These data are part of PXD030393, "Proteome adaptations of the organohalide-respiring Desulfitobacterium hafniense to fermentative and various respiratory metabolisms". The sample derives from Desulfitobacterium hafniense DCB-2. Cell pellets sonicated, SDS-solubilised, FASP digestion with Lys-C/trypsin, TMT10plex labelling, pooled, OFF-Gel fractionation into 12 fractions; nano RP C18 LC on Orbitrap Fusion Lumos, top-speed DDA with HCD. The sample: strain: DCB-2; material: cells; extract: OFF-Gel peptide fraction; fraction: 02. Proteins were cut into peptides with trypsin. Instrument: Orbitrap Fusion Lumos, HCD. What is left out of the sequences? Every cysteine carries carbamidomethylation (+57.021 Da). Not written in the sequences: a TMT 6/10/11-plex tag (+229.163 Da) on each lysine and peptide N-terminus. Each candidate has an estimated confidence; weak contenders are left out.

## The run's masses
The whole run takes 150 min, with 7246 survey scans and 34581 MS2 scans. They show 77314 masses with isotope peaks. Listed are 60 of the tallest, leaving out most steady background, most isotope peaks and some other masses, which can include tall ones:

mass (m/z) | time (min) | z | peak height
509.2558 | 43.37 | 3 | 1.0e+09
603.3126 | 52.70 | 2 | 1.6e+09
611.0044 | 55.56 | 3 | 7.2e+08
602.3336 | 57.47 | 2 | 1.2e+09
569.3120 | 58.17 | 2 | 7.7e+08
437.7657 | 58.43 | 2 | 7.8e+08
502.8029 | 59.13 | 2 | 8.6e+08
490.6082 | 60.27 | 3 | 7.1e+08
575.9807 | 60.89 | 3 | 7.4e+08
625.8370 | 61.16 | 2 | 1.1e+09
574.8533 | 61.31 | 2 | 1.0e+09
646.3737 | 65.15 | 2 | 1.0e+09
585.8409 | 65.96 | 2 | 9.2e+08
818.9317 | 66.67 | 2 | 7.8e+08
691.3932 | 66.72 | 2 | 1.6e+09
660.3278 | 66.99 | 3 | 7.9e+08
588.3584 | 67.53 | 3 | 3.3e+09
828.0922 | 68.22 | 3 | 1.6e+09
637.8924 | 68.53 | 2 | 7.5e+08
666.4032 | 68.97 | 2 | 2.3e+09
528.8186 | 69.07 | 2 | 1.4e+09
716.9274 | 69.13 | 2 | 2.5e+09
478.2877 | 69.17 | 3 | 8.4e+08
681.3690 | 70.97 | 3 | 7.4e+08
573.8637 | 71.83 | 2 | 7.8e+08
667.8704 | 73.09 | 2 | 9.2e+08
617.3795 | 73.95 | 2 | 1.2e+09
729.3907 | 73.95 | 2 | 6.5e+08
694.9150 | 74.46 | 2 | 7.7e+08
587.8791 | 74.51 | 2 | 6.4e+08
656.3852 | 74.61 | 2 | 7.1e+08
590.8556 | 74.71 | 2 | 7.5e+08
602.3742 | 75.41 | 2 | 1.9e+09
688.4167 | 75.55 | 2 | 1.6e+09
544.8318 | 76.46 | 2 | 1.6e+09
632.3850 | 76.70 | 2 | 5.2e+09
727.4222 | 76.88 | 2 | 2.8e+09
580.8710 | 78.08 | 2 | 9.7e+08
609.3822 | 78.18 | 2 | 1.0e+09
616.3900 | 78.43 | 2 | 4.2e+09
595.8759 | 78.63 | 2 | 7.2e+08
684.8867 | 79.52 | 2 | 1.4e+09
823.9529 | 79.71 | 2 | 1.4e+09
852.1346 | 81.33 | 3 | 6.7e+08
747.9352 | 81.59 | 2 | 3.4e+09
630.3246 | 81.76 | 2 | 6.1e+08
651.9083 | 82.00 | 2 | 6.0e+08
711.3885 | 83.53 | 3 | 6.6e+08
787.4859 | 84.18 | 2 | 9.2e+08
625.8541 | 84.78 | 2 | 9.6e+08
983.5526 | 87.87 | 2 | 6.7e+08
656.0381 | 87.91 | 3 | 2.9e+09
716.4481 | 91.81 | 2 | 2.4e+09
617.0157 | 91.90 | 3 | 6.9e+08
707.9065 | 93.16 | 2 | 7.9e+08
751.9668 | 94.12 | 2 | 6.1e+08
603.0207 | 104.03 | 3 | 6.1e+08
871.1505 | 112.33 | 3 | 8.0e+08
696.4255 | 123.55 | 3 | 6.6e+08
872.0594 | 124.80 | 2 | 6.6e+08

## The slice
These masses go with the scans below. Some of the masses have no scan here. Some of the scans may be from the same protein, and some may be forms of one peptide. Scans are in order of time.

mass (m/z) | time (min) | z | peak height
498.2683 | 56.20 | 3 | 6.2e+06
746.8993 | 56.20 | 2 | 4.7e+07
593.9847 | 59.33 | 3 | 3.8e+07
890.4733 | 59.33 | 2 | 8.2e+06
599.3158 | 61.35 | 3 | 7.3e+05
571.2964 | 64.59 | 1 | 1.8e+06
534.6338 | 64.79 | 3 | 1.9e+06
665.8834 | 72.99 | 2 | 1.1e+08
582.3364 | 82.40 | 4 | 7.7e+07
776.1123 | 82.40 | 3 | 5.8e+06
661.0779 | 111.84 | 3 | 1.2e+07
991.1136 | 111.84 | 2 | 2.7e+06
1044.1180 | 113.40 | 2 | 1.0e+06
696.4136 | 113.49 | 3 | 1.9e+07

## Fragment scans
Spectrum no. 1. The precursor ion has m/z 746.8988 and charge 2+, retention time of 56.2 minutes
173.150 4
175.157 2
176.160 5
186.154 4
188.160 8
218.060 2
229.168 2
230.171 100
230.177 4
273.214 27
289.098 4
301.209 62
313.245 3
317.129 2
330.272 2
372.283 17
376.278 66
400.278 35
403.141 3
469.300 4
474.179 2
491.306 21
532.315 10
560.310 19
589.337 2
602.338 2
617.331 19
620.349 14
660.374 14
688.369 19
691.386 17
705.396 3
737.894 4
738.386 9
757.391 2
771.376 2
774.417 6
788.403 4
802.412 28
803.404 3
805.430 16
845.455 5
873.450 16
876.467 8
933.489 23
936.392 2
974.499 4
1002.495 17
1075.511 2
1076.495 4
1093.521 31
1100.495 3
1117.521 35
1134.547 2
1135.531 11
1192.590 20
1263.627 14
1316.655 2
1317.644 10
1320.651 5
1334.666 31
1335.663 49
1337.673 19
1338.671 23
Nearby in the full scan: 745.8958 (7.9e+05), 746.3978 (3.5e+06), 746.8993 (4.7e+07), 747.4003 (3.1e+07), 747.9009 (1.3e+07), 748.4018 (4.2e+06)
Leading candidate: AVCGANAEDK (very strong)
Interpreted peaks: y1 at 376.278; y2 at 491.306; y3 at 620.349; y4 at 691.386; y5 at 805.430; y6 at 876.467; y7 at 933.489; y8 at 1093.521; y9 at 1192.590; b1 at 301.209; b2 at 400.278; b3 at 560.310; b4 at 617.331; b5 at 688.369; b6 at 802.412; b7 at 873.450; b8 at 1002.495; b9 at 1117.521; y3-H2O at 602.338; y5-NH3 at 788.403; y8-H2O at 1075.511; y8-NH3 at 1076.495; b9-NH3 at 1100.495; a1 at 273.214; a2 at 372.283; a3 at 532.315; a4 at 589.337; a5 at 660.374; a6 at 774.417; a7 at 845.455; a8 at 974.499; precursor-H2O^2 at 737.894; precursor-NH3^2 at 738.386; int(CG) at 218.060; int(CGA) at 289.098; int(VCG) at 317.129; int(CGAN) at 403.141; whole tag at 230.171

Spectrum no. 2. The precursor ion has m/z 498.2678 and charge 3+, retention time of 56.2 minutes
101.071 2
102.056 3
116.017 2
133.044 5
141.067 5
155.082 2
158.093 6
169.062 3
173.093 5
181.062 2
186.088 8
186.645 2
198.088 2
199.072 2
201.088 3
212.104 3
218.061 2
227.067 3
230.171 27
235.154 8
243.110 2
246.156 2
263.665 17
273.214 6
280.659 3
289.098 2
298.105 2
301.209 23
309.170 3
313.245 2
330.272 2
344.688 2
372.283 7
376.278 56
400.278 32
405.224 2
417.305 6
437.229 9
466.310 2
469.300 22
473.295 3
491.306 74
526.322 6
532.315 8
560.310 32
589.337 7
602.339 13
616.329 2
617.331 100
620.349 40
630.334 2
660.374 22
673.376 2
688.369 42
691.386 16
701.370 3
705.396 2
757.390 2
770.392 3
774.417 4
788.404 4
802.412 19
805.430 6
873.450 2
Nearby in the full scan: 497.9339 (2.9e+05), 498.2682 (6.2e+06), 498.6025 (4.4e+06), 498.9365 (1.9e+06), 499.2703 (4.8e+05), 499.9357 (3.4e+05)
Same neutral mass as scan 1, in a different charge state and at about the same time. The peaks in common include that scan's b5, b6, b7, y1, y2, y3, y4 and y5.
Leading candidate: AVCGANAEDK (very strong)
Interpreted peaks: y1 at 376.278; y2 at 491.306; y2^2 at 246.156; y3 at 620.349; y4 at 691.386; y5 at 805.430; b1 at 301.209; b2 at 400.278; b3 at 560.310; b4 at 617.331; b5 at 688.369; b6 at 802.412; b7 at 873.450; y2-H2O at 473.295; y3-H2O at 602.339; y4-H2O at 673.376; y5-NH3 at 788.404; a1 at 273.214; a2 at 372.283; a3 at 532.315; a4 at 589.337; a5 at 660.374; a6 at 774.417; int(AN-CO) at 158.093; int(AE-CO) at 173.093; int(AN) at 186.088; int(AE) at 201.088; int(CG) at 218.061; int(GAN) at 243.110; int(CGA) at 289.098; imm. E at 102.056; imm. C(cam) at 133.044; whole tag at 230.171

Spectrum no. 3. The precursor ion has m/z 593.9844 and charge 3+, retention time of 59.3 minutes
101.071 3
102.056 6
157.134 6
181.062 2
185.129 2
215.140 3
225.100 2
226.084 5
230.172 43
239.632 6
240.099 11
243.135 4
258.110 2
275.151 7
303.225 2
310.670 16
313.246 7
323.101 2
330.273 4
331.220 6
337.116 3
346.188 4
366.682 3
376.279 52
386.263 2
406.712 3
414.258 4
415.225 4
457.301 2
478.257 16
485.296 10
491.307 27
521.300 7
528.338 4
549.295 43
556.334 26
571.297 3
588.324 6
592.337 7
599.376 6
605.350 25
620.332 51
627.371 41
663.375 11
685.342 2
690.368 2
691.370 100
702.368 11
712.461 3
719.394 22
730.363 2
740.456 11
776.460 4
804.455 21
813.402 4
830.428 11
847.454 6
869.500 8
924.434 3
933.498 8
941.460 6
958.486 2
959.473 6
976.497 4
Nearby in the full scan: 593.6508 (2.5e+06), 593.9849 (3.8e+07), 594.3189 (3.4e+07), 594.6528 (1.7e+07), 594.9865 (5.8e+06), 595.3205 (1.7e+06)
Leading candidate: TM[Oxidation]AAAIEQNNDK (very strong)
Interpreted peaks: y1 at 376.279; y2 at 491.307; y3 at 605.350; y4 at 719.394; y5 at 847.454; y6 at 976.497; b1 at 331.220; b2 at 478.257; b3 at 549.295; b4 at 620.332; b5 at 691.370; b6 at 804.455; b7 at 933.498; y3-NH3 at 588.324; y4-NH3 at 702.368; y5-NH3 at 830.428; y5-H2O^2 at 415.225; y6-H2O at 958.486; y6-NH3 at 959.473; b2-CH4SO at 414.258; b3-CH4SO at 485.296; b4-CH4SO at 556.334; b5-CH4SO at 627.371; b6-CH4SO at 740.456; b7-CH4SO at 869.500; a1 at 303.225; a3 at 521.300; a4 at 592.337; a5 at 663.375; a6 at 776.460; int(AI-CO) at 157.134; int(AI) at 185.129; int(IE-CO) at 215.140; int(EQ-H2O) at 240.099; int(IE) at 243.135; int(EQ) at 258.110; imm. Q at 101.071; imm. E at 102.056; whole tag at 230.172

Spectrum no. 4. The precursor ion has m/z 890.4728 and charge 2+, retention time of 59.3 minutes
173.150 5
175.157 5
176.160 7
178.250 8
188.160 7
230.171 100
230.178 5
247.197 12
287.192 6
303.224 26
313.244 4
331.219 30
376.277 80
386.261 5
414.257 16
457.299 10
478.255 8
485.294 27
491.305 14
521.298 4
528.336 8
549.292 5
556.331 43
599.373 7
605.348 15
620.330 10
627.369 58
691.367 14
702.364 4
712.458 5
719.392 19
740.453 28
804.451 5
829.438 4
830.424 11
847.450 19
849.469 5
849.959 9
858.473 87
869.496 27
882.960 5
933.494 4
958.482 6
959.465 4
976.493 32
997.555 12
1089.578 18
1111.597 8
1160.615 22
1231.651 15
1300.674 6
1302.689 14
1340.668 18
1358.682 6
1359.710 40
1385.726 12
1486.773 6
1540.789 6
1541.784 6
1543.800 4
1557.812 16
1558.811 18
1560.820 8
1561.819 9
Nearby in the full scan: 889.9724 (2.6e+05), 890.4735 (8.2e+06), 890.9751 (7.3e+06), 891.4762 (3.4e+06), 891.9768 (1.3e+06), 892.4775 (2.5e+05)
The same neutral mass as scan 3, at another charge and at about the same time. Recurring here: scan 3's b6, b7, y1, y2, y3, y4, y5 and y6.
Leading candidate: TM[Oxidation]AAAIEQNNDK (very strong)
Interpreted peaks: y1 at 376.277; y2 at 491.305; y3 at 605.348; y4 at 719.392; y5 at 847.450; y6 at 976.493; y7 at 1089.578; y8 at 1160.615; y9 at 1231.651; y10 at 1302.689; b1 at 331.219; b2 at 478.255; b3 at 549.292; b4 at 620.330; b5 at 691.367; b6 at 804.451; b7 at 933.494; y4-NH3 at 702.364; y5-H2O at 829.438; y5-NH3 at 830.424; y6-H2O at 958.482; y6-NH3 at 959.465; y11-CH4SO at 1385.726; b2-CH4SO at 414.257; b3-CH4SO at 485.294; b4-CH4SO at 556.331; b5-CH4SO at 627.369; b6-CH4SO at 740.453; b7-CH4SO at 869.496; b8-CH4SO at 997.555; b9-CH4SO at 1111.597; b11-CH4SO at 1340.668; a1 at 303.224; a3 at 521.298; precursor-CH4SO^2 at 858.473; whole tag at 230.171

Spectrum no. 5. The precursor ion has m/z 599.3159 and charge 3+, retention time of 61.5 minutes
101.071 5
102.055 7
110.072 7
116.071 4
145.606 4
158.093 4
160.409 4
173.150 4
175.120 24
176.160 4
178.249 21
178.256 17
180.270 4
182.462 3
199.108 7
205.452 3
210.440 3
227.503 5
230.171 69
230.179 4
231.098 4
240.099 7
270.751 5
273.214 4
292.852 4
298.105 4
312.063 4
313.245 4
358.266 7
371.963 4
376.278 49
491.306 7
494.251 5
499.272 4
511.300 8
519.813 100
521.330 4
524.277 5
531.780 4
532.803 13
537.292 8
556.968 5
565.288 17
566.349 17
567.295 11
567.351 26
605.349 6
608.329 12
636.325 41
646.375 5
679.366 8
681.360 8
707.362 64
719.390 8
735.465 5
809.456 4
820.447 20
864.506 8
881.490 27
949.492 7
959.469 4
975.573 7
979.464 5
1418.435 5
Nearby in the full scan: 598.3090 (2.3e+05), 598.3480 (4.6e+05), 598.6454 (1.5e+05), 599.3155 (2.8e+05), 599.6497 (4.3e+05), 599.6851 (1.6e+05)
Relative to scan 3, the neutral mass is about 15.99 Da heavier. The peaks in common include scan 3's y1, y2, y3 and y4. Shifted by that mass: that scan's b2 to 494.251, b3 to 565.288, b4 to 636.325, b5 to 707.362, b6 to 820.447.
Leading candidate: TM[Dioxidation]AAAIEQNNDK (strong)
Interpreted peaks: y1 at 376.278; y2 at 491.306; y3 at 605.349; y4 at 719.390; b2 at 494.251; b3 at 565.288; b4 at 636.325; b5 at 707.362; b6 at 820.447; b7 at 949.492; y1-H2O at 358.266; y6-NH3 at 959.469; a3 at 537.292; a4 at 608.329; a5 at 679.366; imm. Q at 101.071; imm. E at 102.055; whole tag at 230.171

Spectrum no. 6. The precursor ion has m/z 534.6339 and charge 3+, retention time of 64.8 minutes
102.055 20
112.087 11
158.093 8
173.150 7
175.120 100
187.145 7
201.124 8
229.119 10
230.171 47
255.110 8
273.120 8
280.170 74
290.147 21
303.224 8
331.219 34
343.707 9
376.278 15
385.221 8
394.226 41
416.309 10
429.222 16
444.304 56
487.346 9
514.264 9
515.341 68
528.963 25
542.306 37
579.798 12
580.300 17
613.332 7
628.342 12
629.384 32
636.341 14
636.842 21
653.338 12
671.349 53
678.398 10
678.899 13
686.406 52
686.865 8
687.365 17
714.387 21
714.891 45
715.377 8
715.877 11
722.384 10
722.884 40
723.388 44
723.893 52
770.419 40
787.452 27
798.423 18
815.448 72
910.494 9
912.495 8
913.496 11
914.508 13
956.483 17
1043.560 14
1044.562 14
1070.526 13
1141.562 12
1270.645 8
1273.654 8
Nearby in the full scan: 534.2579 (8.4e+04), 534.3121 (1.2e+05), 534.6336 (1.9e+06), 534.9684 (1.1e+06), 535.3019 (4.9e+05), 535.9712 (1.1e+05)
Leading candidate: TLANGEVELRDR (very strong)
Interpreted peaks: y1 at 175.120; y2 at 290.147; y4^2 at 280.170; y6 at 787.452; y6^2 at 394.226; y10^2 at 579.798; y11^2 at 636.341; b1 at 331.219; b2 at 444.304; b3 at 515.341; b4 at 629.384; b5 at 686.406; b6 at 815.448; b8 at 1043.560; b11^2 at 714.387; y1-NH3 at 158.093; y2-NH3 at 273.120; y3-NH3 at 429.222; y4-NH3 at 542.306; y5-NH3 at 671.349; y6-NH3 at 770.419; y6-H2O^2 at 385.221; y8-NH3 at 956.483; y9-NH3 at 1070.526; y10-NH3 at 1141.562; b6-NH3 at 798.423; a1 at 303.224; a2 at 416.309; a3 at 487.346; precursor-NH3^3 at 528.963; int(EV-CO) at 201.124; int(EV) at 229.119; int(ELRD) at 514.264; imm. E at 102.055; imm. R-NH3 at 112.087; whole tag at 230.171; y10^2 isotope at 580.300; y11^2 isotope at 636.842; b8 isotope at 1044.562

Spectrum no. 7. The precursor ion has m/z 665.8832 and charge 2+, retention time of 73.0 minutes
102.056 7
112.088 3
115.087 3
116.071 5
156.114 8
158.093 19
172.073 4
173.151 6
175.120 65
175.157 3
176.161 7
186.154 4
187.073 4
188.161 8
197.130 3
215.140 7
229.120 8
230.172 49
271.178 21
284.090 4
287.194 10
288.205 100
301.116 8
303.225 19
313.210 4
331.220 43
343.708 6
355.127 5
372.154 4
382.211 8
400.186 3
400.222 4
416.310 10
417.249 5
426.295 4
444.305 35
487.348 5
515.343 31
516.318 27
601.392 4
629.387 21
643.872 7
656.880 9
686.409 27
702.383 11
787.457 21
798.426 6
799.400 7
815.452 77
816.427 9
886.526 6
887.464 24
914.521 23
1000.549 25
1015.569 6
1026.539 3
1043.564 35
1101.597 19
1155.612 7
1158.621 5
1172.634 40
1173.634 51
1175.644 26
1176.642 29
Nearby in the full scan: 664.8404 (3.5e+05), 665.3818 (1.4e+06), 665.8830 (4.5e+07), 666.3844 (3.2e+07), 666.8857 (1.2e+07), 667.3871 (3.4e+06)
Against scan 6, this peptide measures about 271.13 Da lighter. The peaks in common include scan 6's b1, b2, b3, b4, b5, b6, b8 and y1. Shifted by that mass: scan 6's y6 to 516.318 (y4 here).
Leading candidate: TLANGEVELR (very strong)
Interpreted peaks: y1 at 175.120; y2 at 288.205; y3 at 417.249; y4 at 516.318; y6 at 702.383; y7 at 816.427; y8 at 887.464; y9 at 1000.549; b1 at 331.220; b2 at 444.305; b3 at 515.343; b4 at 629.387; b5 at 686.409; b6 at 815.452; b7 at 914.521; b8 at 1043.564; y1-NH3 at 158.093; y2-NH3 at 271.178; y3-NH3 at 400.222; y7-NH3 at 799.400; b2-H2O at 426.295; b6-NH3 at 798.426; b8-NH3 at 1026.539; a1 at 303.225; a2 at 416.310; a3 at 487.348; a4 at 601.392; a6 at 787.457; a7 at 886.526; a8 at 1015.569; precursor-H2O^2 at 656.880; int(NG) at 172.073; int(GE) at 187.073; int(EV) at 229.120; int(NGE) at 301.116; int(ANGE) at 372.154; int(NGEV) at 400.186; imm. E at 102.056; imm. R-NH3 at 112.088; whole tag at 230.172

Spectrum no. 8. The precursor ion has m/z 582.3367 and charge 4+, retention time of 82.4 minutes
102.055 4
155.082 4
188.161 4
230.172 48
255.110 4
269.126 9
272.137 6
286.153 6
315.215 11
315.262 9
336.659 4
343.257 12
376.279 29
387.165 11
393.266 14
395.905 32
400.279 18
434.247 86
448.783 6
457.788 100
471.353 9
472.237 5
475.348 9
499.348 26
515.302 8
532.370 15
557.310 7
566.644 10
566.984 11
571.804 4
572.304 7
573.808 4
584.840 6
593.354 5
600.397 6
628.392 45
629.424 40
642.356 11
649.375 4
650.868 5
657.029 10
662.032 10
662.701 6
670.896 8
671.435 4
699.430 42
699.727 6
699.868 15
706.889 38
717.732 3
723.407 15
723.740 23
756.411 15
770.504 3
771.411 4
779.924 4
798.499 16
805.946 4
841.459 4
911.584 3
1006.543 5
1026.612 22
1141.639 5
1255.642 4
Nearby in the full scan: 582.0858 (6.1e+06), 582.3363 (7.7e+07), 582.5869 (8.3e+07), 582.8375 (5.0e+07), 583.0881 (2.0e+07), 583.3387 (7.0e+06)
Leading candidate: LGVEAVLDDRDERPGVK (very strong)
Interpreted peaks: y1 at 376.279; y2 at 475.348; y3 at 532.370; y4 at 629.424; y4^2 at 315.215; y5^2 at 393.266; y6^2 at 457.788; y7^2 at 515.302; y8^2 at 593.354; y8^3 at 395.905; y9^2 at 650.868; y9^3 at 434.247; y13^3 at 566.984; y16^3 at 662.032; b1 at 343.257; b2 at 400.279; b3 at 499.348; b4 at 628.392; b5 at 699.430; b6 at 798.499; b7 at 911.584; b8 at 1026.612; b9 at 1141.639; b10^2 at 649.375; b11^2 at 706.889; b12^2 at 771.411; b13^3 at 566.644; y6-H2O^2 at 448.783; y8-NH3^2 at 584.840; y9-NH3^2 at 642.356; y10-NH3^2 at 699.868; y11-NH3^2 at 756.411; y12-NH3^2 at 805.946; y13-NH3^2 at 841.459; a1 at 315.262; a3 at 471.353; a4 at 600.397; a5 at 671.435; a6 at 770.504; int(PG) at 155.082; int(DR) at 272.137; int(ER) at 286.153; int(DDR) at 387.165; imm. E at 102.055; whole tag at 230.172

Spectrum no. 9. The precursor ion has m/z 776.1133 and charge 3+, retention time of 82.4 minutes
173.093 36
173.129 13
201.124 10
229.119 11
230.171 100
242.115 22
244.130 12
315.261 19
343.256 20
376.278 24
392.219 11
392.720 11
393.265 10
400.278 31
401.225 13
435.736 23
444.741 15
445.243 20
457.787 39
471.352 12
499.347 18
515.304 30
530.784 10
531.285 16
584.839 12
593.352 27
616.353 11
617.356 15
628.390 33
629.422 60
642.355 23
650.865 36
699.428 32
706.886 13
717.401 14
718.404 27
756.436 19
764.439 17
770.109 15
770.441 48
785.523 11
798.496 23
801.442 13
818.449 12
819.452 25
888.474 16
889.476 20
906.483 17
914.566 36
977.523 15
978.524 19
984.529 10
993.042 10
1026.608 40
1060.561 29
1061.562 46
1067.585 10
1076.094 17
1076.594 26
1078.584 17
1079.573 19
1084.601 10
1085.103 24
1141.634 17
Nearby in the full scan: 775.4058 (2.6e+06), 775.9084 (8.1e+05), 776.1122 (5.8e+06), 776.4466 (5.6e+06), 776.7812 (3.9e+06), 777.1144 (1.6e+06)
Same neutral mass as scan 8, at another charge and at about the same time. Shared peaks include that scan's b11^2, y1, y4, y5^2, y6^2, y7^2, y8^2 and y9^2.
Leading candidate: LGVEAVLDDRDERPGVK (very strong)
Interpreted peaks: y1 at 376.278; y4 at 629.422; y5 at 785.523; y5^2 at 393.265; y6 at 914.566; y6^2 at 457.787; y7^2 at 515.304; y8^2 at 593.352; y9^2 at 650.865; b1 at 343.256; b2 at 400.278; b3 at 499.347; b4 at 628.390; b5 at 699.428; b6 at 798.496; b8 at 1026.608; b9 at 1141.634; b11^2 at 706.886; y8-NH3^2 at 584.839; y9-NH3^2 at 642.355; b14-NH3^2 at 889.476; a1 at 315.261; a3 at 471.352; precursor-H2O^3 at 770.109; precursor-NH3^3 at 770.441; int(VE-CO) at 201.124; int(VE) at 229.119; whole tag at 230.171

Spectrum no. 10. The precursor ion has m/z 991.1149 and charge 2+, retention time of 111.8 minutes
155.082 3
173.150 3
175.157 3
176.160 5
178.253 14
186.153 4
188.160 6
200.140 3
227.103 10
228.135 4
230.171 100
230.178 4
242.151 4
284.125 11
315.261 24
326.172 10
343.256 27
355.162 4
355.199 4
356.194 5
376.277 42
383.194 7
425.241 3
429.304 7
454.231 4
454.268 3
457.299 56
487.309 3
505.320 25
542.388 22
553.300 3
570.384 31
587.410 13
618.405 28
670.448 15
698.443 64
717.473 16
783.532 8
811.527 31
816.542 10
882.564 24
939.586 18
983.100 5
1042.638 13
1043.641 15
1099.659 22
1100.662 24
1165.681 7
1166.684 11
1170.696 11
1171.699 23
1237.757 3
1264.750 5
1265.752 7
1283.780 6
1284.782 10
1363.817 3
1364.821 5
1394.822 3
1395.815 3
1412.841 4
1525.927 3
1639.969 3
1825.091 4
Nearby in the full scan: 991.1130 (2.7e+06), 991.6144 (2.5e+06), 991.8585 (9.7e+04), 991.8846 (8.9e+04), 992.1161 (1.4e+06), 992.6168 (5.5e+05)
Leading candidate: INLQLAGPEVVLEK (very strong)
Interpreted peaks: y1 at 376.277; y2 at 505.320; y3 at 618.405; y4 at 717.473; y5 at 816.542; y7 at 1042.638; y8 at 1099.659; y9 at 1170.696; y10 at 1283.780; b1 at 343.256; b2 at 457.299; b3 at 570.384; b4 at 698.443; b5 at 811.527; b6 at 882.564; b7 at 939.586; b9 at 1165.681; b10 at 1264.750; b11 at 1363.817; y2-H2O at 487.309; y11-NH3 at 1394.822; a1 at 315.261; a2 at 429.304; a3 at 542.388; a4 at 670.448; a5 at 783.532; int(GP) at 155.082; int(NL-CO) at 200.140; int(PE) at 227.103; int(NL) at 228.135; int(LQ) at 242.151; int(GPE) at 284.125; int(PEV) at 326.172; int(AGPE) at 355.162; int(NLQ) at 356.194; int(GPEV) at 383.194; int(PEVV) at 425.241; whole tag at 230.171; y7 isotope at 1043.641; y8 isotope at 1100.662; b10 isotope at 1265.752; y11-NH3 isotope at 1395.815

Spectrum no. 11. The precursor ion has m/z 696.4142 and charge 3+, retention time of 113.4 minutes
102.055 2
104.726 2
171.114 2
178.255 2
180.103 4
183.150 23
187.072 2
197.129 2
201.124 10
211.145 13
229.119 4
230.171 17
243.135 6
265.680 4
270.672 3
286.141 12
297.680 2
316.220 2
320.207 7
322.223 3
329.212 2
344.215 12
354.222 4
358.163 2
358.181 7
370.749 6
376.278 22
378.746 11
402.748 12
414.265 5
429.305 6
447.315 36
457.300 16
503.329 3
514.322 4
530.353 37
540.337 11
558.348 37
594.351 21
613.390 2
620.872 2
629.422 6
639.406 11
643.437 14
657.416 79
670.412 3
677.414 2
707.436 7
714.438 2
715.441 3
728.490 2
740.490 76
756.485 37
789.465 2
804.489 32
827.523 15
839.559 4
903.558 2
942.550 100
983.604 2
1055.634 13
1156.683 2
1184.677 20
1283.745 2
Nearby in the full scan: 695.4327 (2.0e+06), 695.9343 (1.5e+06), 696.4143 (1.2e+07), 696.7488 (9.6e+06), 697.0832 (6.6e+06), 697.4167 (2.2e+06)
Leading candidate: NLTVVADLEVPLM[Oxidation]AK (very strong)
Interpreted peaks: y1 at 376.278; y2 at 447.315; y3 at 594.351; y3^2 at 297.680; y4 at 707.436; y4^2 at 354.222; y5 at 804.489; y5^2 at 402.748; y6 at 903.558; b1 at 344.215; b2 at 457.300; b3 at 558.348; b4 at 657.416; b5 at 756.485; b6 at 827.523; b7 at 942.550; b8 at 1055.634; b9 at 1184.677; b10 at 1283.745; y3-CH4SO^2 at 265.680; y4-CH4SO at 643.437; y4-CH4SO^2 at 322.223; y5-CH4SO at 740.490; y5-CH4SO^2 at 370.749; y6-CH4SO at 839.559; b3-H2O at 540.337; b4-H2O at 639.406; a1 at 316.220; a2 at 429.305; a3 at 530.353; a4 at 629.422; a5 at 728.490; a9 at 1156.683; int(VA) at 171.114; int(PL-CO) at 183.150; int(AD) at 187.072; int(VP) at 197.129; int(TV) at 201.124; int(PL) at 211.145; int(DL) at 229.119; int(LE) at 243.135; int(VAD) at 286.141; int(DLE) at 358.163; int(PLM[Oxidation]) at 358.181; imm. E at 102.055; whole tag at 230.171

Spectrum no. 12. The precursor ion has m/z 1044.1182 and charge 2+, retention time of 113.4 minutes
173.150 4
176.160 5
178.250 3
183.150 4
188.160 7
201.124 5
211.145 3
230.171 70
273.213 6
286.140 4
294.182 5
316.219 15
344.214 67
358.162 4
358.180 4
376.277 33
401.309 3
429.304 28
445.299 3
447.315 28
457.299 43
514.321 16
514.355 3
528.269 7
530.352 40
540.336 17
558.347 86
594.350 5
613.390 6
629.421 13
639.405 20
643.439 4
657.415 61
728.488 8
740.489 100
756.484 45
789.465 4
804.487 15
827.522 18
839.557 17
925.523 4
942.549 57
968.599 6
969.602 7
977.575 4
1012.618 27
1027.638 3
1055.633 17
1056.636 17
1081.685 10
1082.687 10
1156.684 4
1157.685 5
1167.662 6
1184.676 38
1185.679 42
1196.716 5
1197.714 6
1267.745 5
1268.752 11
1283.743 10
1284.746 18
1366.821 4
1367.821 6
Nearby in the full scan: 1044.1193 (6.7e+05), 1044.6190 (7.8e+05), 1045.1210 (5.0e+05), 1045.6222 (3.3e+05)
The same neutral mass as scan 11, in a different charge state and at about the same time. Recurring here: scan 11's b7, b8, b9, b10, y1, y2, y3 and y5.
Leading candidate: NLTVVADLEVPLM[Oxidation]AK (very strong)
Interpreted peaks: y1 at 376.277; y2 at 447.315; y3 at 594.350; y5 at 804.487; b1 at 344.214; b2 at 457.299; b3 at 558.347; b4 at 657.415; b5 at 756.484; b6 at 827.522; b7 at 942.549; b8 at 1055.633; b9 at 1184.676; b10 at 1283.743; y4-CH4SO at 643.439; y5-CH4SO at 740.489; y6-CH4SO at 839.557; y7-CH4SO at 968.599; y8-CH4SO at 1081.685; y9-CH4SO at 1196.716; y10-CH4SO at 1267.745; y11-CH4SO at 1366.821; b3-H2O at 540.336; b4-H2O at 639.405; b7-NH3 at 925.523; a1 at 316.219; a2 at 429.304; a3 at 530.352; a4 at 629.421; a5 at 728.488; a8 at 1027.638; a9 at 1156.684; int(PL-CO) at 183.150; int(TV) at 201.124; int(PL) at 211.145; int(VAD) at 286.140; int(DLE) at 358.162; int(PLM[Oxidation]) at 358.180; whole tag at 230.171; y7-CH4SO isotope at 969.602; b8 isotope at 1056.636; y8-CH4SO isotope at 1082.687; a9 isotope at 1157.685; b9 isotope at 1185.679; y9-CH4SO isotope at 1197.714; y11-CH4SO isotope at 1367.821

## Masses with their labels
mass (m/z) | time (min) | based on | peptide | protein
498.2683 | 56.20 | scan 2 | AVCGANAEDK | proS
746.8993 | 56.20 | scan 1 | AVCGANAEDK | proS
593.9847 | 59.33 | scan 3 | TM[Oxidation]AAAIEQNNDK | proS
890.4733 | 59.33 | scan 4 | TM[Oxidation]AAAIEQNNDK | proS
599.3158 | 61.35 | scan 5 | TM[Dioxidation]AAAIEQNNDK | proS
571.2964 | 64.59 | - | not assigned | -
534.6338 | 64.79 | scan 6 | TLANGEVELRDR | proS
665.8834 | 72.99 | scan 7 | TLANGEVELR | proS
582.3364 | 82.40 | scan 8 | LGVEAVLDDRDERPGVK | proS
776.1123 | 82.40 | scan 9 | LGVEAVLDDRDERPGVK | proS
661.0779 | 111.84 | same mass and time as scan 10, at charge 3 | INLQLAGPEVVLEK | proS
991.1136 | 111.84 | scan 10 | INLQLAGPEVVLEK | proS
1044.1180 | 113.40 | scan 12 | NLTVVADLEVPLM[Oxidation]AK | proS
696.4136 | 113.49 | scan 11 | NLTVVADLEVPLM[Oxidation]AK | proS

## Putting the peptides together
- Scans 1, 2, 3, 4, 5, 6, 7, 8, 9, 10, 11 and 12: 7 peptides of Proline--tRNA ligase (proS, B8FR28). These scans cover residues 314-327, 343-367, 450-461, 501-517 and 536-547 of its 575 residues.